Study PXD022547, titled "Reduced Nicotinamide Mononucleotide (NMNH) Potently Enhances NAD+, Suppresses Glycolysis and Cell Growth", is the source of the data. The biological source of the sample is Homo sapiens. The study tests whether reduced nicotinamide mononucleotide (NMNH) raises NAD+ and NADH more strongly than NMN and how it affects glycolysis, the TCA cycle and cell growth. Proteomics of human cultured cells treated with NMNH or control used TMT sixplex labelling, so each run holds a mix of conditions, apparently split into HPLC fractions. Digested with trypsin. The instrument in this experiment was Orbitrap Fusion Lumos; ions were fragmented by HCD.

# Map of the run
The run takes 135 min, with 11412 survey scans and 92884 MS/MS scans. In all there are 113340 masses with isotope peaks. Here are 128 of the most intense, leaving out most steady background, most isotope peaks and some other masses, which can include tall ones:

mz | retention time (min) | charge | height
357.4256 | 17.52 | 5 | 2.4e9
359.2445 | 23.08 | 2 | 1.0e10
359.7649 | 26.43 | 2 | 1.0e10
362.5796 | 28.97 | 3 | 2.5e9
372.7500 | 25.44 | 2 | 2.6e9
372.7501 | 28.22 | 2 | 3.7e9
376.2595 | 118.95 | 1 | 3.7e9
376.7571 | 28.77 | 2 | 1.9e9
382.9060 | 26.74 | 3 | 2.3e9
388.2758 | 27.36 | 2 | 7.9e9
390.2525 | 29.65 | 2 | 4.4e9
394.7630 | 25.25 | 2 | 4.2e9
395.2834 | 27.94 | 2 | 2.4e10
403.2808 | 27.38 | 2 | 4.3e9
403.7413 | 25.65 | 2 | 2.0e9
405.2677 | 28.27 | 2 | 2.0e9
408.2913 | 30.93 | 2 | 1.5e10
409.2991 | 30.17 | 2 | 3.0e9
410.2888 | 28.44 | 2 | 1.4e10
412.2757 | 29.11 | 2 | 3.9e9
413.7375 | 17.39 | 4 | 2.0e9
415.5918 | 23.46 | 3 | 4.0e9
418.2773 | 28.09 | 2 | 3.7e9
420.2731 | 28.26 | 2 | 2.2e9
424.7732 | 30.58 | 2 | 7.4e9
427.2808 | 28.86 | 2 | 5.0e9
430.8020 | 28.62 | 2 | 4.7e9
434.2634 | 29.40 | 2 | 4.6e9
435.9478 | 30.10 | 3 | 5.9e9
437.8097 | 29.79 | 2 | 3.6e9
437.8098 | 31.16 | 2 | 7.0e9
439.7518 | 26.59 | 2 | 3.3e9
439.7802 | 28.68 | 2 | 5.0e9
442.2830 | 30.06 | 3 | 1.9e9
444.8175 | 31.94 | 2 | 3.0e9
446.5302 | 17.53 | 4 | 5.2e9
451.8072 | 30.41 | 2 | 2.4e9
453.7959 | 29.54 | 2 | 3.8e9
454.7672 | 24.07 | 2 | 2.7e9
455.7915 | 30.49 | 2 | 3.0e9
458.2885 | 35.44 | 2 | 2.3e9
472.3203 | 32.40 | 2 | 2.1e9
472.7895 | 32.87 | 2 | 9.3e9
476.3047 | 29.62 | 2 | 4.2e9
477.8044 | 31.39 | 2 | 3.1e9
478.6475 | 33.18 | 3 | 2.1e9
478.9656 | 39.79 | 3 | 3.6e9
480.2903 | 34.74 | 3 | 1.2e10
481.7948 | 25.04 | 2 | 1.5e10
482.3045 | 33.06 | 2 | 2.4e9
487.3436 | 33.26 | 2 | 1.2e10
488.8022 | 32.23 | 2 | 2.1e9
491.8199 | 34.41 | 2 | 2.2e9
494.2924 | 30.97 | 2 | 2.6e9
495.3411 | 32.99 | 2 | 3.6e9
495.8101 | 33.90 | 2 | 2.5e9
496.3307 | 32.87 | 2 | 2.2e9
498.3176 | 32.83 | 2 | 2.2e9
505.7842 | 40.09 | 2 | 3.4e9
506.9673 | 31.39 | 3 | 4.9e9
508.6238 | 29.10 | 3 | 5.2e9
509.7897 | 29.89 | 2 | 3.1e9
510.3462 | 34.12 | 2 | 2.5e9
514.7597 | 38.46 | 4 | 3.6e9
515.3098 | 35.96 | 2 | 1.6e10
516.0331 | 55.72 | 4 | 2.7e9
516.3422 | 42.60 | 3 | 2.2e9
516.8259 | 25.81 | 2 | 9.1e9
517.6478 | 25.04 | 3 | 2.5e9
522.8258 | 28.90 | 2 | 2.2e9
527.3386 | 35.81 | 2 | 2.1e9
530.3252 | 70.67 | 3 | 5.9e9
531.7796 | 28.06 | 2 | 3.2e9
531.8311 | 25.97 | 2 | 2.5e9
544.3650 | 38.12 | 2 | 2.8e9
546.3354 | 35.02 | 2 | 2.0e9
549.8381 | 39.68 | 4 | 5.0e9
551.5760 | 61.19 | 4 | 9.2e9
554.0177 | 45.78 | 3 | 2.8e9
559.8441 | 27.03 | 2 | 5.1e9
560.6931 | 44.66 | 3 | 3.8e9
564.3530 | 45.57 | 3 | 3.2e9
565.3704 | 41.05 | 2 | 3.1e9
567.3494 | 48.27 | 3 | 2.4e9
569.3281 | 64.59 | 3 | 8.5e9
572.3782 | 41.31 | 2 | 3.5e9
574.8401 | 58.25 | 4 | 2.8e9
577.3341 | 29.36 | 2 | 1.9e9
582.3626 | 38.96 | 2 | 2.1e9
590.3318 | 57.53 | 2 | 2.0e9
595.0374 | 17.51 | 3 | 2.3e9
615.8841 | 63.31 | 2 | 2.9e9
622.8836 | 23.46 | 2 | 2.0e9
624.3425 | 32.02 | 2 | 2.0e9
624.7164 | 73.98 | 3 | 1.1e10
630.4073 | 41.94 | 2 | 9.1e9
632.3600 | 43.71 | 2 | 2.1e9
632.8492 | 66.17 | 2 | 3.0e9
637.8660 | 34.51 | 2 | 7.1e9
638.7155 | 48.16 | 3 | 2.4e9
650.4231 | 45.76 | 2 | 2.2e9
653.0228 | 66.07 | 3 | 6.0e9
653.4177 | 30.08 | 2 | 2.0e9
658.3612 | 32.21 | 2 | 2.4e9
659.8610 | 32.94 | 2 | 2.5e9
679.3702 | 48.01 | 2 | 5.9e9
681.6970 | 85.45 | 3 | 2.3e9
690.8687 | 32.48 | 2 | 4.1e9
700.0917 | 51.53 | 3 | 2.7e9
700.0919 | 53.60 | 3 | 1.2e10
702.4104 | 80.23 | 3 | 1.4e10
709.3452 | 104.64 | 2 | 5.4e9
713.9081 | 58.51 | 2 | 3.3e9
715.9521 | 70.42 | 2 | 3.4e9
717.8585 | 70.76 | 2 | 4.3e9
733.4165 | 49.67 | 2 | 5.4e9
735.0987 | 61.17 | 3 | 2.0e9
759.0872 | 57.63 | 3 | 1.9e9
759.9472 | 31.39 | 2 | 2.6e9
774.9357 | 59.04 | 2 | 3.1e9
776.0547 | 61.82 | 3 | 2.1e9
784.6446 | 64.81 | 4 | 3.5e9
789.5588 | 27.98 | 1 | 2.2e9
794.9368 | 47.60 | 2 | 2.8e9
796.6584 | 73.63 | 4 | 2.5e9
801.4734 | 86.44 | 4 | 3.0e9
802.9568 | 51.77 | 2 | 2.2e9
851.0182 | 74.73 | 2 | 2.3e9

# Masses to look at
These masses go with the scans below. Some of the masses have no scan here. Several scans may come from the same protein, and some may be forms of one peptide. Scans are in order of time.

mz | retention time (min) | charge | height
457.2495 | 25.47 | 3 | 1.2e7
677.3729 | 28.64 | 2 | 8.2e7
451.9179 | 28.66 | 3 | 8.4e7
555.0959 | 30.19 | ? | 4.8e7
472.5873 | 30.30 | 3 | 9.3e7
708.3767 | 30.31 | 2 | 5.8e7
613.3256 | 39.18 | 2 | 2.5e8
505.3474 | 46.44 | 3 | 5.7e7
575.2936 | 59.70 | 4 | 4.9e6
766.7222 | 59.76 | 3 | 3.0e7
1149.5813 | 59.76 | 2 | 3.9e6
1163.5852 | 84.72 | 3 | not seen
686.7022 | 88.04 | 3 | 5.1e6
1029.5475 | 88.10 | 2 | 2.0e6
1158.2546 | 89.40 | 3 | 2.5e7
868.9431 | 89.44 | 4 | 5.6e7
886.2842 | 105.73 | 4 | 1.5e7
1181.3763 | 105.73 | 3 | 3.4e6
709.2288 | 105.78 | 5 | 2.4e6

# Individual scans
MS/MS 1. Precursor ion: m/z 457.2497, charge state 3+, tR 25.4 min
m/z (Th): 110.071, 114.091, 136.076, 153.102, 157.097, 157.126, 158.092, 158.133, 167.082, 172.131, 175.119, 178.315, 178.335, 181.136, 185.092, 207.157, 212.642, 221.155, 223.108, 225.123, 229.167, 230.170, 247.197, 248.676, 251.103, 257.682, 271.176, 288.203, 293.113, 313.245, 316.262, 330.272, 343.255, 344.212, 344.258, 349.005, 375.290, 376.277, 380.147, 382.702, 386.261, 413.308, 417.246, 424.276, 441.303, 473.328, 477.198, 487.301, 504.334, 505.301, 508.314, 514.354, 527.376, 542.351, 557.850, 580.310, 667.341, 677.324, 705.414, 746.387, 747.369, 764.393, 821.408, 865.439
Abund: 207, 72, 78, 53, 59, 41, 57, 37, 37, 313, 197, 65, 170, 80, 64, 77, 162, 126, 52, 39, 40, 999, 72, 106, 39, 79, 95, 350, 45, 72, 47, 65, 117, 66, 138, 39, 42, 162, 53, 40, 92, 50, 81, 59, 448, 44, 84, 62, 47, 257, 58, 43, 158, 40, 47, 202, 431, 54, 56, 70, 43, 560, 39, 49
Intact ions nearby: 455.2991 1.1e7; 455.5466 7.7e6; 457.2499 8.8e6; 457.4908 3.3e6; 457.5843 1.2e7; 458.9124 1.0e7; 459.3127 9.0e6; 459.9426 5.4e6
Interpretation: K(+229.16)M(+15.99)TPSYEIR
Reliability: 0.75
Alternative assignments: (+229.16)-KM(+15.99)TPSYEIR 0.25
Protein: ATP-dependent RNA helicase A (DHX9, Q08211)
Peak annotations under the best match:
immonium Y	136.076
y1-NH3	158.092
y1	175.119
tag ion	230.170
y2-NH3	271.176
y2	288.203
a1	330.272
internal SYE	380.147
y6(2+)	382.702
y3	417.246
b2-CH4SO	441.303
internal PSYE	477.198
b2	505.301
b3-CH4SO	542.351
y4	580.310
y5	667.341
y6-H2O	746.387
y6-NH3	747.369
y6	764.393
y7	865.439

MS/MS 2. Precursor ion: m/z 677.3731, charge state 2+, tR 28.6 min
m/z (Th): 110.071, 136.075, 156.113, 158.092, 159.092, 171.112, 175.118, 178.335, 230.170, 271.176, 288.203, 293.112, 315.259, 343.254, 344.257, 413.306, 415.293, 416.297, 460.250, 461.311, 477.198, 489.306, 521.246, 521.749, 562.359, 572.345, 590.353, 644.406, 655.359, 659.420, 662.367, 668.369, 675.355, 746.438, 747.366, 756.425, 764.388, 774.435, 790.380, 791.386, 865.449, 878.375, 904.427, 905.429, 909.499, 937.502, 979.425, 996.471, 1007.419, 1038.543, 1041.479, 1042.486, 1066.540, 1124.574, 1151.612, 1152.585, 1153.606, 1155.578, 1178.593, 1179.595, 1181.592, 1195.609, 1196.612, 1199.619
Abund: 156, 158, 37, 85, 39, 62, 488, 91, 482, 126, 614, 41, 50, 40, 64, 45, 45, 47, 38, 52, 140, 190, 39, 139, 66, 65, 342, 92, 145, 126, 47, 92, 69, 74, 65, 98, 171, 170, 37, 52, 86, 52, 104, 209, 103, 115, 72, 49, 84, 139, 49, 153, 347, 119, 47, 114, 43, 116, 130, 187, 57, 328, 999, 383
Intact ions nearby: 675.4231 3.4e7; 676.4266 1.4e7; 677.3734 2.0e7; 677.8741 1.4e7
Interpretation: (+229.16)-KMTPSYEIR
Reliability: 0.65
Alternative assignments: K(+229.16)MTPSYEIR 0.25
Protein: ATP-dependent RNA helicase A (DHX9, Q08211)
Peak annotations under the best match:
immonium Y	136.075
y1-NH3	158.092
y1	175.118
tag ion	230.170
y2-NH3	271.176
y2	288.203
b6-H2O(2+)	460.250
a2	461.311
internal PSYE	477.198
b2	489.306
a3	562.359
b3-H2O	572.345
b3	590.353
p-H2O(2+)	668.369
a5	746.438
y6-NH3	747.366
b5-H2O	756.425
y6	764.388
b5	774.435
y7	865.449
a6	909.499
b6	937.502
y8	996.471
a7	1038.543
b7	1066.540

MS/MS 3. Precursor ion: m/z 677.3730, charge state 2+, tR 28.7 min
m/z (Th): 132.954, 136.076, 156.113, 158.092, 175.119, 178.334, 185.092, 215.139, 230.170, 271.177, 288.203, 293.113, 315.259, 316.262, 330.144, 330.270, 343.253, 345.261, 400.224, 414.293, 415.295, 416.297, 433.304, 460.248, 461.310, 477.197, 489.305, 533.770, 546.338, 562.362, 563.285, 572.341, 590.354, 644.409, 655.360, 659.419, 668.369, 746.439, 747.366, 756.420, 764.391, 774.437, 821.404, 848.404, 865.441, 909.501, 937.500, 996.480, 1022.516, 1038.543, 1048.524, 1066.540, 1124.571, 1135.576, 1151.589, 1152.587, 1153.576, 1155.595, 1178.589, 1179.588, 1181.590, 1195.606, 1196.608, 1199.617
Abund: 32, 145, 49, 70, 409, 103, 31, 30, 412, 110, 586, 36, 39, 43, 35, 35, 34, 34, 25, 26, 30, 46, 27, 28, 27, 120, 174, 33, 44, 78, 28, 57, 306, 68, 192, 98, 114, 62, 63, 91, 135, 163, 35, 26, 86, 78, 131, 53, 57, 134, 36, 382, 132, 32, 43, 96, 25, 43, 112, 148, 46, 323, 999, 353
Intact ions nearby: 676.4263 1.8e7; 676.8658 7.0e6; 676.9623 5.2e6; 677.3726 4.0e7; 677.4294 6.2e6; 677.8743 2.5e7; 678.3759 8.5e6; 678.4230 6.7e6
Interpretation: (+229.16)-KMTPSYEIR
Reliability: 0.85
Alternative assignments: K(+229.16)MTPSYEIR 0.05
Protein: ATP-dependent RNA helicase A (DHX9, Q08211)
Peak annotations under the best match:
immonium Y	136.076
y1-NH3	158.092
y1	175.119
internal PS	185.092
tag ion	230.170
y2-NH3	271.177
y2	288.203
internal YE	293.113
a1	330.270
b6-H2O(2+)	460.248
a2	461.310
internal PSYE	477.197
b2	489.305
b7(2+)	533.770
a3	562.362
y4-NH3	563.285
b3-H2O	572.341
b3	590.354
p-H2O(2+)	668.369
a5	746.439
y6-NH3	747.366
b5-H2O	756.420
y6	764.391
b5	774.437
y7	865.441
a6	909.501
b6	937.500
y8	996.480
a7	1038.543
b7-H2O	1048.524
b7	1066.540

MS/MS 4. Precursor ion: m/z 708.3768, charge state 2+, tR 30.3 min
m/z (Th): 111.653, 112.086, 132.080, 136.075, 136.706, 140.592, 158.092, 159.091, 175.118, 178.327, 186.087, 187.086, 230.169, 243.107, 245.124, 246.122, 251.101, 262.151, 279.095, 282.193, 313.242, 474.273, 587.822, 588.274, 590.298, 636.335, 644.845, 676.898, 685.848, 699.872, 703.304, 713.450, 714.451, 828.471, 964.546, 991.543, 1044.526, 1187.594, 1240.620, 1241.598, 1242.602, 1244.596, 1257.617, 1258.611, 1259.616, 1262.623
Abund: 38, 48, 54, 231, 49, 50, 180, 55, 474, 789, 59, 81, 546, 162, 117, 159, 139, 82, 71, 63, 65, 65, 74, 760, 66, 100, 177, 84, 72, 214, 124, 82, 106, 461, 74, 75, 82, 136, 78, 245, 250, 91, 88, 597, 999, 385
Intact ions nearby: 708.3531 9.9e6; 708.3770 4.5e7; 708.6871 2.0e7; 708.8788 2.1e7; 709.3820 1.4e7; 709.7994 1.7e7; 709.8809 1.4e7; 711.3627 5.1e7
Interpretation: GANLK(+229.16)DYYSR
Reliability: 0.99
Alternative assignments: nothing close
Protein: ATP-dependent RNA helicase A (DHX9, Q08211)
Peak annotations:
immonium R-NH3	112.086
immonium Y	136.075
y1-NH3	158.092
y1	175.118
tag ion	230.169
b3	243.107
y2-NH3	245.124
y2	262.151
y4	588.274
p-NH3(2+)	699.872
y5	703.304
b5	713.450
b6	828.471
b7	991.543

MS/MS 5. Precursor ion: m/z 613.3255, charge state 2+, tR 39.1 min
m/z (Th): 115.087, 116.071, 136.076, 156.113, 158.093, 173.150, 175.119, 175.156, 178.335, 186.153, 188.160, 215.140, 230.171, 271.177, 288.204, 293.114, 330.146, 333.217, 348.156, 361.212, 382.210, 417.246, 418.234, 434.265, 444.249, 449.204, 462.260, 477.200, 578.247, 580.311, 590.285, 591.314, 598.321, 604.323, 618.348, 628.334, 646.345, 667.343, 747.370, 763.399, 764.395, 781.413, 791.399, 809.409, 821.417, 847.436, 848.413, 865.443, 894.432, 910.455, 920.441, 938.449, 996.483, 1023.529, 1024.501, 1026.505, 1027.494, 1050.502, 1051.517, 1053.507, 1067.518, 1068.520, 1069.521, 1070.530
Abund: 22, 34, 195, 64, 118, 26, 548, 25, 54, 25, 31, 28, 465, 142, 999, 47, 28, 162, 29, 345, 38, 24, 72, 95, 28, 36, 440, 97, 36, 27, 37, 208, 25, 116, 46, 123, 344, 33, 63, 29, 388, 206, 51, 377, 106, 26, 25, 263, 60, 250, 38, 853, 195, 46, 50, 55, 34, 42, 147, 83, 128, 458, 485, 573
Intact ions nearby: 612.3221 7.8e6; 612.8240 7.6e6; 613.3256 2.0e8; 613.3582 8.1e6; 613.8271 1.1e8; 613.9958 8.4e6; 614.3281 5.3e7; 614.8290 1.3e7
Against scan 3, this peptide measures about 128.10 Da lighter. Shared peaks include that scan's y1, y2, y6 and y7. Moved by the same mass: scan 3's b2 to 361.212 (b1 here), b3 to 462.260 (b2 here), b5 to 646.345 (b4 here), b6 to 809.409 (b5 here), b7 to 938.449 (b6 here).
Interpretation: (+229.16)-MTPSYEIR
Reliability: 0.99
Alternative assignments: nothing close
Protein: ATP-dependent RNA helicase A (DHX9, Q08211)
Peak annotations:
immonium Y	136.076
y1-NH3	158.093
y1	175.119
tag ion	230.171
y2-NH3	271.177
y2	288.204
internal YE	293.114
internal PSY-H2O	330.146
a1	333.217
internal PSY	348.156
b1	361.212
y3	417.246
a2	434.265
b2-H2O	444.249
internal TPSY	449.204
b2	462.260
internal PSYE	477.200
y4	580.311
internal PSYEI	590.285
p-H2O(2+)	604.323
a4	618.348
b4-H2O	628.334
b4	646.345
y5	667.343
y6-NH3	747.370
y6	764.395
a5	781.413
b5-H2O	791.399
b5	809.409
y7-H2O	847.436
y7-NH3	848.413
y7	865.443
a6	910.455
b6-H2O	920.441
b6	938.449

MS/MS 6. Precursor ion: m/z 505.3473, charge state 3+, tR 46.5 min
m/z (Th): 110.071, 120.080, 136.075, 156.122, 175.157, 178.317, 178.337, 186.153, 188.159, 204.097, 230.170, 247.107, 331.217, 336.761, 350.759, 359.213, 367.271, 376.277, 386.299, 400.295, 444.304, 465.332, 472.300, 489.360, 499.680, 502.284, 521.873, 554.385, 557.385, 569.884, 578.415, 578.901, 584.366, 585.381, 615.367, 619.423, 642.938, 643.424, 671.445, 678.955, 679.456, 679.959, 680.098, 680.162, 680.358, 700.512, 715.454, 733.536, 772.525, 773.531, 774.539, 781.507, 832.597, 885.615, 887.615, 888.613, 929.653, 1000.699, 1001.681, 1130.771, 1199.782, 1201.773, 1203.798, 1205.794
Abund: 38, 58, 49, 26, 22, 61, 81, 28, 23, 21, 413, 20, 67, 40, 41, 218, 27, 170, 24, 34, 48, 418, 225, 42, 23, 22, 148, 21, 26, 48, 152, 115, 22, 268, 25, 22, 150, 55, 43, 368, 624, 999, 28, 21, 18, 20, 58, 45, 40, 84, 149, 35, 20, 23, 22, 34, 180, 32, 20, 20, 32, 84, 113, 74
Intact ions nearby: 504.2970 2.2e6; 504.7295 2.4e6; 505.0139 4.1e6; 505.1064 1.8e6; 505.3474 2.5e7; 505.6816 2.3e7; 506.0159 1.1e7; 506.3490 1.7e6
Interpretation: (+229.16)-ELLPVK(+229.16)K(+229.16)
Reliability: 0.99
Alternative assignments: nothing close
Protein: ATP-dependent RNA helicase A (DHX9, Q08211)
Peak annotations:
tag ion	230.170
a1	331.217
b1	359.213
y2(2+)	367.271
y1	376.277
a2	444.304
y4(2+)	465.332
b2	472.300
y5(2+)	521.873
internal PVK(+229.16)	554.385
a3	557.385
b6(2+)	569.884
y6(2+)	578.415
b3	585.381
y2	733.536
b5	781.507
y3	832.597
y4	929.653

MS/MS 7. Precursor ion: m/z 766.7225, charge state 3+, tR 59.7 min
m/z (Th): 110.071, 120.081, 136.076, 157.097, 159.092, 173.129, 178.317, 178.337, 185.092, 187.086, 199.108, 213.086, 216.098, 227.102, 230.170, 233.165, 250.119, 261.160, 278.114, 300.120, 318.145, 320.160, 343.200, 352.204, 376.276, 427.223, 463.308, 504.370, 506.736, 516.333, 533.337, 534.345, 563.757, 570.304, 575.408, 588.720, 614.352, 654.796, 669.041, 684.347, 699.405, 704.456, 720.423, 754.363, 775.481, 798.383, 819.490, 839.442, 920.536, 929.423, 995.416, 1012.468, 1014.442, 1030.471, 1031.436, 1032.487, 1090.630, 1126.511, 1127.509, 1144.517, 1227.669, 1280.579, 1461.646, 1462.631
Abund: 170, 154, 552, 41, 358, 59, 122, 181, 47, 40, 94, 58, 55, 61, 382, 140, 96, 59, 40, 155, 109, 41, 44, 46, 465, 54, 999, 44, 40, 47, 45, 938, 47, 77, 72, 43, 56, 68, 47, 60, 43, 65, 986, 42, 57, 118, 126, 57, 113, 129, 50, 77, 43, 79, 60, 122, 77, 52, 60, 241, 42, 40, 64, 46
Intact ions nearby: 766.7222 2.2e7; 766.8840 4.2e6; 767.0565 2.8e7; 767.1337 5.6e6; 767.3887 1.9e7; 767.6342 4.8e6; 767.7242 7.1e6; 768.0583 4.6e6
Interpretation: LFTAHNNMTNYATVWASK(+229.16)
Reliability: 0.99
Alternative assignments: nothing close
Protein: ATP-dependent RNA helicase A (DHX9, Q08211)
Peak annotations:
immonium H	110.071
immonium F	120.081
immonium Y	136.076
immonium W	159.092
internal TN	216.098
tag ion	230.170
a2	233.165
internal NY-CO	250.119
b2	261.160
internal NY	278.114
internal FTA	320.160
y4-NH3(2+)	352.204
y1	376.276
y2	463.308
b9-H2O(2+)	506.736
y3-H2O	516.333
y3	534.345
b10-H2O(2+)	563.757
b5	570.304
b6	684.347
y4	720.423
b7	798.383
y5	819.490
y6	920.536
b8	929.423
b9-H2O	1012.468
b9	1030.471
b10-H2O	1126.511
b10-H2O iso1	1127.509
b10	1144.517
b13-H2O	1461.646
b13-NH3	1462.631

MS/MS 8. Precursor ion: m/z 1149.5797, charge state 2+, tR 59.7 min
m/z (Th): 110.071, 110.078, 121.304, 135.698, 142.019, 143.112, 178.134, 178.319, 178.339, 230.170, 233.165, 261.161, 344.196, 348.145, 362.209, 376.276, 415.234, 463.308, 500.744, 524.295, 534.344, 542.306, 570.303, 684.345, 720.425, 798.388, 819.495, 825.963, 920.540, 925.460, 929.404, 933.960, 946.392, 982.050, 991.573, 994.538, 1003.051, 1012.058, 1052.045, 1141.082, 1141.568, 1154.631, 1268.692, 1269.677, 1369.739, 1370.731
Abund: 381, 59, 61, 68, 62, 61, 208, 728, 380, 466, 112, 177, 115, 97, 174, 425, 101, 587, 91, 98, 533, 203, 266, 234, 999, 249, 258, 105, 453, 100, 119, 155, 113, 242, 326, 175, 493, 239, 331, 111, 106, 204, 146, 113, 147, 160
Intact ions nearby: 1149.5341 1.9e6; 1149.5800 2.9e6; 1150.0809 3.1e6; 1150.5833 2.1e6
The same neutral mass as scan 7, in a different charge state and at about the same time. The peaks in common include scan 7's b6, b7, y1, y2, y3, y4, y5 and y6.
Interpretation: LFTAHNNMTNYATVWASK(+229.16)
Reliability: 0.99
Alternative assignments: nothing close
Protein: ATP-dependent RNA helicase A (DHX9, Q08211)
Peak annotations:
immonium H	110.071
tag ion	230.170
a2	233.165
b2	261.161
b3-H2O	344.196
b3	362.209
y1	376.276
b4-H2O	415.234
y2	463.308
y3	534.344
a5	542.306
b5	570.303
b6	684.345
y4	720.425
b7	798.388
y5	819.495
y6	920.540
y7	991.573
p-NH3(2+)	1141.082
y8	1154.631
y9	1268.692
y10	1369.739
y10 iso1	1370.731

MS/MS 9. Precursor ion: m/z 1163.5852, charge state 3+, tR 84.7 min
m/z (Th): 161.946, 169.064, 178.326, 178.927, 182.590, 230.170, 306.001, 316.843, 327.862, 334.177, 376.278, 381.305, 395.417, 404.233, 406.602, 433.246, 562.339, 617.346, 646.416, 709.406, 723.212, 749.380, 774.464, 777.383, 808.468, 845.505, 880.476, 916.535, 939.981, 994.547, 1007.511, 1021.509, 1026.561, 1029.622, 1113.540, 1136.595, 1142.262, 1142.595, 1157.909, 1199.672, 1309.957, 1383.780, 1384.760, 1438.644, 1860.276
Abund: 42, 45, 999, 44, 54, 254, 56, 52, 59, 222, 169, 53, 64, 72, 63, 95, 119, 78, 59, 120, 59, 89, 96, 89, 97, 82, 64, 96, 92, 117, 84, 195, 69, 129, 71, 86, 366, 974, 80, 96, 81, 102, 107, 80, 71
Interpretation: (+229.16)-SSVNC(+57.02)PFSSQDM(+15.99)K(+229.16)YPSPFFVFGEK(+229.16)
Reliability: 0.90
Alternative assignments: nothing close
Protein: ATP-dependent RNA helicase A (DHX9, Q08211)
Peak annotations:
tag ion	230.170
y1	376.278
b2	404.233
y3	562.339
b4	617.346
y4	709.406
a5	749.380
b5	777.383
y5	808.468
b7	1021.509
p-CH4SO(3+)	1142.262
p-CH4SO(3+) iso1	1142.595
p-NH3(3+)	1157.909
y8	1199.672
b11	1438.644

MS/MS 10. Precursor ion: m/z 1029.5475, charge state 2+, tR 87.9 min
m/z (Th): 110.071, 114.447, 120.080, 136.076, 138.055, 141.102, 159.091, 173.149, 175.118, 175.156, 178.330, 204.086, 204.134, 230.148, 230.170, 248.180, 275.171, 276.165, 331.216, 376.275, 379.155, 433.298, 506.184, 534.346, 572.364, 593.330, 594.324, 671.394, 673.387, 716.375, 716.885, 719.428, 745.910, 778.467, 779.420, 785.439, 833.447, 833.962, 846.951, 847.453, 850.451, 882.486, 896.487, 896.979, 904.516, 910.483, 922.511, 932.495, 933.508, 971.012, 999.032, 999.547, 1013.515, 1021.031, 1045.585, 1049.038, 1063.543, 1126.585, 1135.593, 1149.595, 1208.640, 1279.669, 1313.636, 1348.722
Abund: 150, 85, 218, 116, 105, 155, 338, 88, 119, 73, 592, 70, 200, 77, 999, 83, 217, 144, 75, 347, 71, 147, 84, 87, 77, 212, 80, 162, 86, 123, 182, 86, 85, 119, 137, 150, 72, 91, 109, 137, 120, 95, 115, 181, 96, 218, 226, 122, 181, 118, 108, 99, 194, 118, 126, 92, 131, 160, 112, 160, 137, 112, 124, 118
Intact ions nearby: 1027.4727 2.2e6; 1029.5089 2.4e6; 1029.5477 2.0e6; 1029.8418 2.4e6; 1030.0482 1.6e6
Interpretation: (+42.01)-GDVK(+229.16)NFLYAWC(+57.02)GK(+229.16)
Reliability: 0.99
Alternative assignments: nothing close
Protein: ATP-dependent RNA helicase A (DHX9, Q08211)
Peak annotations:
immonium F	120.080
immonium Y	136.076
immonium W	159.091
tag ion	230.170
y1	376.275
y2	433.298
internal DVK(+229.16)	572.364
y3	593.330
b4	671.394
y4	779.420
b5	785.439
y5	850.451
y11(2+)	922.511
b6	932.495
y12-H2O(2+)	971.012
y6	1013.515
p-NH3(2+)	1021.031
b7	1045.585
y7	1126.585
b8	1208.640
b9	1279.669

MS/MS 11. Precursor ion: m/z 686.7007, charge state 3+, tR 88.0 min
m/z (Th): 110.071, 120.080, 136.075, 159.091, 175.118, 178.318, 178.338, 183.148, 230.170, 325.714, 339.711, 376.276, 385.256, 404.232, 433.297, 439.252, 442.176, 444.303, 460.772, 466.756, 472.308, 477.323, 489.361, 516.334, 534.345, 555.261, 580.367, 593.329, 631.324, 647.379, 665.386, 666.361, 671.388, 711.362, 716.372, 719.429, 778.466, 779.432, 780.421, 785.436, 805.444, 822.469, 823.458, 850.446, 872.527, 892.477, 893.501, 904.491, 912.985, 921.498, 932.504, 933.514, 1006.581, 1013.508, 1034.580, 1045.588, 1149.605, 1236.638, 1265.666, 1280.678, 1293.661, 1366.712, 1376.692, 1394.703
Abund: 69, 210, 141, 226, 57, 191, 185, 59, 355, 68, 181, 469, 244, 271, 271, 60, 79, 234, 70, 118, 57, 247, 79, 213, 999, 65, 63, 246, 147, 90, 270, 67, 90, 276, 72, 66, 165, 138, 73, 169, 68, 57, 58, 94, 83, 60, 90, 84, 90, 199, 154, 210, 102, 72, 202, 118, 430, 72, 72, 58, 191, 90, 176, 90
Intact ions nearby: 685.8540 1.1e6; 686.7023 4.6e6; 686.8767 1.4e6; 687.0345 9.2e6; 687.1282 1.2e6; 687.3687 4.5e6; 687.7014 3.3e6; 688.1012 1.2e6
The same neutral mass as scan 10, at another charge and at about the same time. Recurring here: that scan's b5, b6, b7, y1, y2, y3, y5 and y6.
Interpretation: (+42.01)-GDVK(+229.16)NFLYAWC(+57.02)GK(+229.16)
Reliability: 0.99
Alternative assignments: nothing close
Protein: ATP-dependent RNA helicase A (DHX9, Q08211)
Peak annotations:
immonium F	120.080
immonium Y	136.075
immonium W	159.091
tag ion	230.170
y1	376.276
y2	433.297
b6(2+)	466.756
y3	593.329
b4	671.388
b5	785.436
y5	850.446
b6	932.504
y6	1013.508
b7	1045.588
Looks chimeric with: (+229.16)-TIQFVDWC(+57.02)PTGFK(+229.16) (3+, m/z 686.37): b2 444.303, y3 580.367, b4 719.429, y5 778.466, b9 1376.692

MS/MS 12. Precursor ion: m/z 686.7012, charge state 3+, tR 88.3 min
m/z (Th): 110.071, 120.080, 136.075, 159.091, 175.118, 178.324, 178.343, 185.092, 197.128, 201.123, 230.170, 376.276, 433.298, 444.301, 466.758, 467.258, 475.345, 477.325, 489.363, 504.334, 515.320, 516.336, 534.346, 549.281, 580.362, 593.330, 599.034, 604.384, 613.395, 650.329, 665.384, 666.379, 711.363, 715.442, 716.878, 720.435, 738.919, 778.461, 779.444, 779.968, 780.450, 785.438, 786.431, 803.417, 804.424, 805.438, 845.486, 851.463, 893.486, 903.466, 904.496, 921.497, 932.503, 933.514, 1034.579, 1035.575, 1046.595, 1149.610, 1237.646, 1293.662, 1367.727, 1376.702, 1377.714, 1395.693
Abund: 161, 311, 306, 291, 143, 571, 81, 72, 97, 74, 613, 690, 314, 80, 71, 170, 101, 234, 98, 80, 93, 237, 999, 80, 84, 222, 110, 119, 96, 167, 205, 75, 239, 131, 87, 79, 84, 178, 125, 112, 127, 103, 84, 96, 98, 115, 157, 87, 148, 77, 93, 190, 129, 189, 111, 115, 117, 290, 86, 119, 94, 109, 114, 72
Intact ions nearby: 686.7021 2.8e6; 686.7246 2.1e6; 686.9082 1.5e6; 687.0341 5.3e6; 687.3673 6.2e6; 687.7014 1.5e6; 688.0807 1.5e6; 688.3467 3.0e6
Same neutral mass as scan 10, at another charge and at about the same time. The peaks in common include scan 10's b5, b6, y1, y2 and y3.
Interpretation: (+42.01)-GDVK(+229.16)NFLYAWC(+57.02)GK(+229.16)
Reliability: 0.90
Alternative assignments: nothing close
Protein: ATP-dependent RNA helicase A (DHX9, Q08211)
Peak annotations:
immonium F	120.080
immonium Y	136.075
immonium W	159.091
tag ion	230.170
y1	376.276
y2	433.298
b6(2+)	466.758
y3	593.330
b5	785.438
b6	932.503

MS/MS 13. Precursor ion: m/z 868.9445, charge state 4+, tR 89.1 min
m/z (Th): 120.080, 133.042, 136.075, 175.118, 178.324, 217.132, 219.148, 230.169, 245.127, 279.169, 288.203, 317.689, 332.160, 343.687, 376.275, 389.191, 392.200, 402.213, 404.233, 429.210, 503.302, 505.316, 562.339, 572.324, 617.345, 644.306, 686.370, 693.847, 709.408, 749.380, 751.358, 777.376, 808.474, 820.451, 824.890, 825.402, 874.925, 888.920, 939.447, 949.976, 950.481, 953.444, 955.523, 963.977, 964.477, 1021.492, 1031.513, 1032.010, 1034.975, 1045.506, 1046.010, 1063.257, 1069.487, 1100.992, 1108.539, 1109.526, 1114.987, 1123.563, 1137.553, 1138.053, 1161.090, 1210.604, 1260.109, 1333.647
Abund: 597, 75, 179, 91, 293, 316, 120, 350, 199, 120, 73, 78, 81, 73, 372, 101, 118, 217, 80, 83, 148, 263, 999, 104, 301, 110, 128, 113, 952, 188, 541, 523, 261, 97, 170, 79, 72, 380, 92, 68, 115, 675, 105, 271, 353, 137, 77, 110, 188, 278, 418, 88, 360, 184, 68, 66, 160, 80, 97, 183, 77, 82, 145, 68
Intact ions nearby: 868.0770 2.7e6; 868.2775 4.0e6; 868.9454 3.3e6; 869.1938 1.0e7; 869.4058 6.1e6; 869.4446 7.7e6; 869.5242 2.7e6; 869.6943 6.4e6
Compared with scan 9, the neutral mass is about 15.98 Da lighter. Shared peaks include scan 9's b2, b4, b5, b7, y1, y3, y4 and y5.
Interpretation: (+229.16)-SSVNC(+57.02)PFSSQDMK(+229.16)YPSPFFVFGEK(+229.16)
Reliability: 0.99
Alternative assignments: nothing close
Protein: ATP-dependent RNA helicase A (DHX9, Q08211)
Peak annotations:
immonium F	120.080
immonium C(cam)	133.042
immonium Y	136.075
internal PF-CO	217.132
tag ion	230.169
internal PF	245.127
internal PFS	332.160
y1	376.275
b2	404.233
internal PSPF	429.210
b3	503.302
y2	505.316
y3	562.339
b4	617.345
y4	709.408
a5	749.380
b5	777.376
y5	808.474
b13(2+)	963.977
b13(2+) iso1	964.477
b7	1021.492
b14(2+)	1045.506
b14(2+) iso1	1046.010
b16(2+)	1137.553
b16(2+) iso1	1138.053

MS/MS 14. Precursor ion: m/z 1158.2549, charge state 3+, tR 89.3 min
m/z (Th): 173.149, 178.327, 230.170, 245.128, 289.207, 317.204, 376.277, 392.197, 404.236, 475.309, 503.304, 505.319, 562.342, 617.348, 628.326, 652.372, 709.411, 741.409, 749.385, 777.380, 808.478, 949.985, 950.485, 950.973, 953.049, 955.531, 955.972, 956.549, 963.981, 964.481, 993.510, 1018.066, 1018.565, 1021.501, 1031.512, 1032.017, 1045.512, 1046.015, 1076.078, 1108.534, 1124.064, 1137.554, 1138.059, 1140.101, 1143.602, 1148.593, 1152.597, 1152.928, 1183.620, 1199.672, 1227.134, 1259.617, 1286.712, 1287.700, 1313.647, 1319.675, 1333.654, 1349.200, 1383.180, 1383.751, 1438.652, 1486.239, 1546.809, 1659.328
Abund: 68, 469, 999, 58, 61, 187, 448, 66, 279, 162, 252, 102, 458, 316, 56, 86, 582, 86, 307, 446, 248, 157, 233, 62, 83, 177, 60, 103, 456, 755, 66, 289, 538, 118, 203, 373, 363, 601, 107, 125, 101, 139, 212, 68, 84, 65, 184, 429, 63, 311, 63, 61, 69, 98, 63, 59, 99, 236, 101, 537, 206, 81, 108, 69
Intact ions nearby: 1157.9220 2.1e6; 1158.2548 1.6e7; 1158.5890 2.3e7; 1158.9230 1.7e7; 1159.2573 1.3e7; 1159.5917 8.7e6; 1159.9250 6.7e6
Same neutral mass as scan 13, in a different charge state and at about the same time. Recurring here: that scan's b13(2+), b14(2+), b16(2+), y1, y2, y3, y4 and y5.
Interpretation: (+229.16)-SSVNC(+57.02)PFSSQDMK(+229.16)YPSPFFVFGEK(+229.16)
Reliability: 0.99
Alternative assignments: nothing close
Protein: ATP-dependent RNA helicase A (DHX9, Q08211)
Peak annotations:
tag ion	230.170
internal PF	245.128
a1	289.207
b1	317.204
y1	376.277
internal PFF	392.197
b2	404.236
a3	475.309
b3	503.304
y2	505.319
y3	562.342
b4	617.348
internal MK(+229.16)Y	652.372
y4	709.411
a5	749.385
b5	777.380
y5	808.478
b13(2+)	963.981
b13(2+) iso1	964.481
a7	993.510
y13(2+)	1018.066
y13(2+) iso1	1018.565
b7	1021.501
b14(2+)	1045.512
b14(2+) iso1	1046.015
b8	1108.534
b16(2+)	1137.554
b16(2+) iso1	1138.059
y8	1199.672
b18(2+)	1259.617
y9	1286.712
y10	1383.751
b11	1438.652
y11	1546.809

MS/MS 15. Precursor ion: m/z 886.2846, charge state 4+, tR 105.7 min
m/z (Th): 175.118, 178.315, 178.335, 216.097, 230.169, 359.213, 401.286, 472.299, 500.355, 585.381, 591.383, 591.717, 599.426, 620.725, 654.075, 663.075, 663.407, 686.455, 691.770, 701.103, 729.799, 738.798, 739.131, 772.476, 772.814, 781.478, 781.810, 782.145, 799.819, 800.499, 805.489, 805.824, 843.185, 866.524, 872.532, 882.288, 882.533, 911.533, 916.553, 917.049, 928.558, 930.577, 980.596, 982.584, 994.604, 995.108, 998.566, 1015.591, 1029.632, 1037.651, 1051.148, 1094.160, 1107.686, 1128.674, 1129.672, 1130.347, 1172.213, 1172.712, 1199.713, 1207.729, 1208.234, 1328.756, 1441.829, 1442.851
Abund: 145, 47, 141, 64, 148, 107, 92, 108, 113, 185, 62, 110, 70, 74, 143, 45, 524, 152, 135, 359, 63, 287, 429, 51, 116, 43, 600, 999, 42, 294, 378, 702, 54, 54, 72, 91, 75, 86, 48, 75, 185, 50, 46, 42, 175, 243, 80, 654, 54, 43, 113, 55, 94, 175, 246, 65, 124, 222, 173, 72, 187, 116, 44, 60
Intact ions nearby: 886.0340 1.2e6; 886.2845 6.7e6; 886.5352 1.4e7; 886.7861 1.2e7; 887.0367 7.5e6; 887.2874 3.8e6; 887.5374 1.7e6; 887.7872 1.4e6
Relative to scan 6, this peptide measures about 2028.09 Da heavier. Recurring here: scan 6's b1, b2 and b3.
Interpretation: (+229.16)-ELLPVK(+229.16)K(+229.16)FESEILEAISQNSVVIIR
Reliability: 0.99
Alternative assignments: nothing close
Protein: ATP-dependent RNA helicase A (DHX9, Q08211)
Peak annotations:
y1	175.118
internal SQ	216.097
tag ion	230.169
b1	359.213
y3	401.286
b2	472.299
y4	500.355
b3	585.381
b9(3+)	591.383
b9(3+) iso1	591.717
y5	599.426
b11(3+)	663.407
y6	686.455
b12(3+)	701.103
b13(3+)	738.798
b13(3+) iso1	739.131
b14(3+)	781.810
b14(3+) iso1	782.145
y7	800.499
b15(3+)	805.489
b15(3+) iso1	805.824
b16(3+)	843.185
y8-NH3	911.533
y8	928.558
b11(2+)	994.604
b11(2+) iso1	995.108
y9-NH3	998.566
y9	1015.591
b12(2+)	1051.148
b13(2+)	1107.686
y10	1128.674
b14(2+)	1172.213
b14(2+) iso1	1172.712
y11	1199.713
b15(2+)	1207.729
b15(2+) iso1	1208.234
y12	1328.756
y13	1441.829

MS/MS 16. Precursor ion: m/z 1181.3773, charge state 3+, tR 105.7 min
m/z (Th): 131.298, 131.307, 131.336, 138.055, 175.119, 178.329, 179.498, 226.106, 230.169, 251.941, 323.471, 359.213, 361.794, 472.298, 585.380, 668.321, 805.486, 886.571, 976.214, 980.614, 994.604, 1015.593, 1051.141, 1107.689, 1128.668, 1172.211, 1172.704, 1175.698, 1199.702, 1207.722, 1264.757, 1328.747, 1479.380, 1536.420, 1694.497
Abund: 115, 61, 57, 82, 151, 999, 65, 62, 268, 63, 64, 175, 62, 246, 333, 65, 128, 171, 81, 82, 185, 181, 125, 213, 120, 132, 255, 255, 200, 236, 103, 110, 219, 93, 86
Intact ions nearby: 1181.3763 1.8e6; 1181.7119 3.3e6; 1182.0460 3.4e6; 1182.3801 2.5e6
Same neutral mass as scan 15, at another charge and at about the same time. The peaks in common include scan 15's b13(2+), b14(2+), b15(2+), y1, y9, y10, y11 and y12.
Interpretation: (+229.16)-ELLPVK(+229.16)K(+229.16)FESEILEAISQNSVVIIR
Reliability: 0.90
Alternative assignments: nothing close
Protein: ATP-dependent RNA helicase A (DHX9, Q08211)
Peak annotations:
y1	175.119
tag ion	230.169
b1	359.213
b2	472.298
b3	585.380
b9(2+)	886.571
b11(2+)	994.604
y9	1015.593
b12(2+)	1051.141
b13(2+)	1107.689
y10	1128.668
b14(2+)	1172.211
b14(2+) iso1	1172.704
p-NH3(3+)	1175.698
y11	1199.702
b15(2+)	1207.722
y12	1328.747
y22(2+)	1479.380

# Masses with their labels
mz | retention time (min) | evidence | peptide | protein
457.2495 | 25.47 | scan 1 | K(+229.16)M(+15.99)TPSYEIR (site uncertain) | DHX9
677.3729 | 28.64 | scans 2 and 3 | (+229.16)-KMTPSYEIR (site uncertain) | DHX9
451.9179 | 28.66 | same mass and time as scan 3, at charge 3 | (+229.16)-KMTPSYEIR (site uncertain) | DHX9
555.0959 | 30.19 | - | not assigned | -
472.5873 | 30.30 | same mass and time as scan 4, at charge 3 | GANLK(+229.16)DYYSR | DHX9
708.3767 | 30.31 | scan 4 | GANLK(+229.16)DYYSR | DHX9
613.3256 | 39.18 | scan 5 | (+229.16)-MTPSYEIR | DHX9
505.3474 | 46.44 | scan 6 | (+229.16)-ELLPVK(+229.16)K(+229.16) | DHX9
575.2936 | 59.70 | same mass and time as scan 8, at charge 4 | LFTAHNNMTNYATVWASK(+229.16) | DHX9
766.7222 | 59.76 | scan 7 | LFTAHNNMTNYATVWASK(+229.16) | DHX9
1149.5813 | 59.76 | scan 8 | LFTAHNNMTNYATVWASK(+229.16) | DHX9
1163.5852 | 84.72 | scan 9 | (+229.16)-SSVNC(+57.02)PFSSQDM(+15.99)K(+229.16)YPSPFFVFGEK(+229.16) | DHX9
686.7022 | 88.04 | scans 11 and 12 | (+42.01)-GDVK(+229.16)NFLYAWC(+57.02)GK(+229.16) | DHX9
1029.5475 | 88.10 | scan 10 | (+42.01)-GDVK(+229.16)NFLYAWC(+57.02)GK(+229.16) | DHX9
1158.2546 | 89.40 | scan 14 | (+229.16)-SSVNC(+57.02)PFSSQDMK(+229.16)YPSPFFVFGEK(+229.16) | DHX9
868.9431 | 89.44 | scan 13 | (+229.16)-SSVNC(+57.02)PFSSQDMK(+229.16)YPSPFFVFGEK(+229.16) | DHX9
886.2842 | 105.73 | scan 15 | (+229.16)-ELLPVK(+229.16)K(+229.16)FESEILEAISQNSVVIIR | DHX9
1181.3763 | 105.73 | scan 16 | (+229.16)-ELLPVK(+229.16)K(+229.16)FESEILEAISQNSVVIIR | DHX9
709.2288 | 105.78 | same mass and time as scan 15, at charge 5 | (+229.16)-ELLPVK(+229.16)K(+229.16)FESEILEAISQNSVVIIR | DHX9

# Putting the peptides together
- Scans 1, 2, 3, 4, 5, 6, 7, 8, 9, 10, 11, 12, 13, 14, 15 and 16: 8 peptides of ATP-dependent RNA helicase A (DHX9, Q08211). These scans cover residues 2-14, 16-24, 142-151, 386-410, 738-755 and 1025-1048 of its 1270 residues.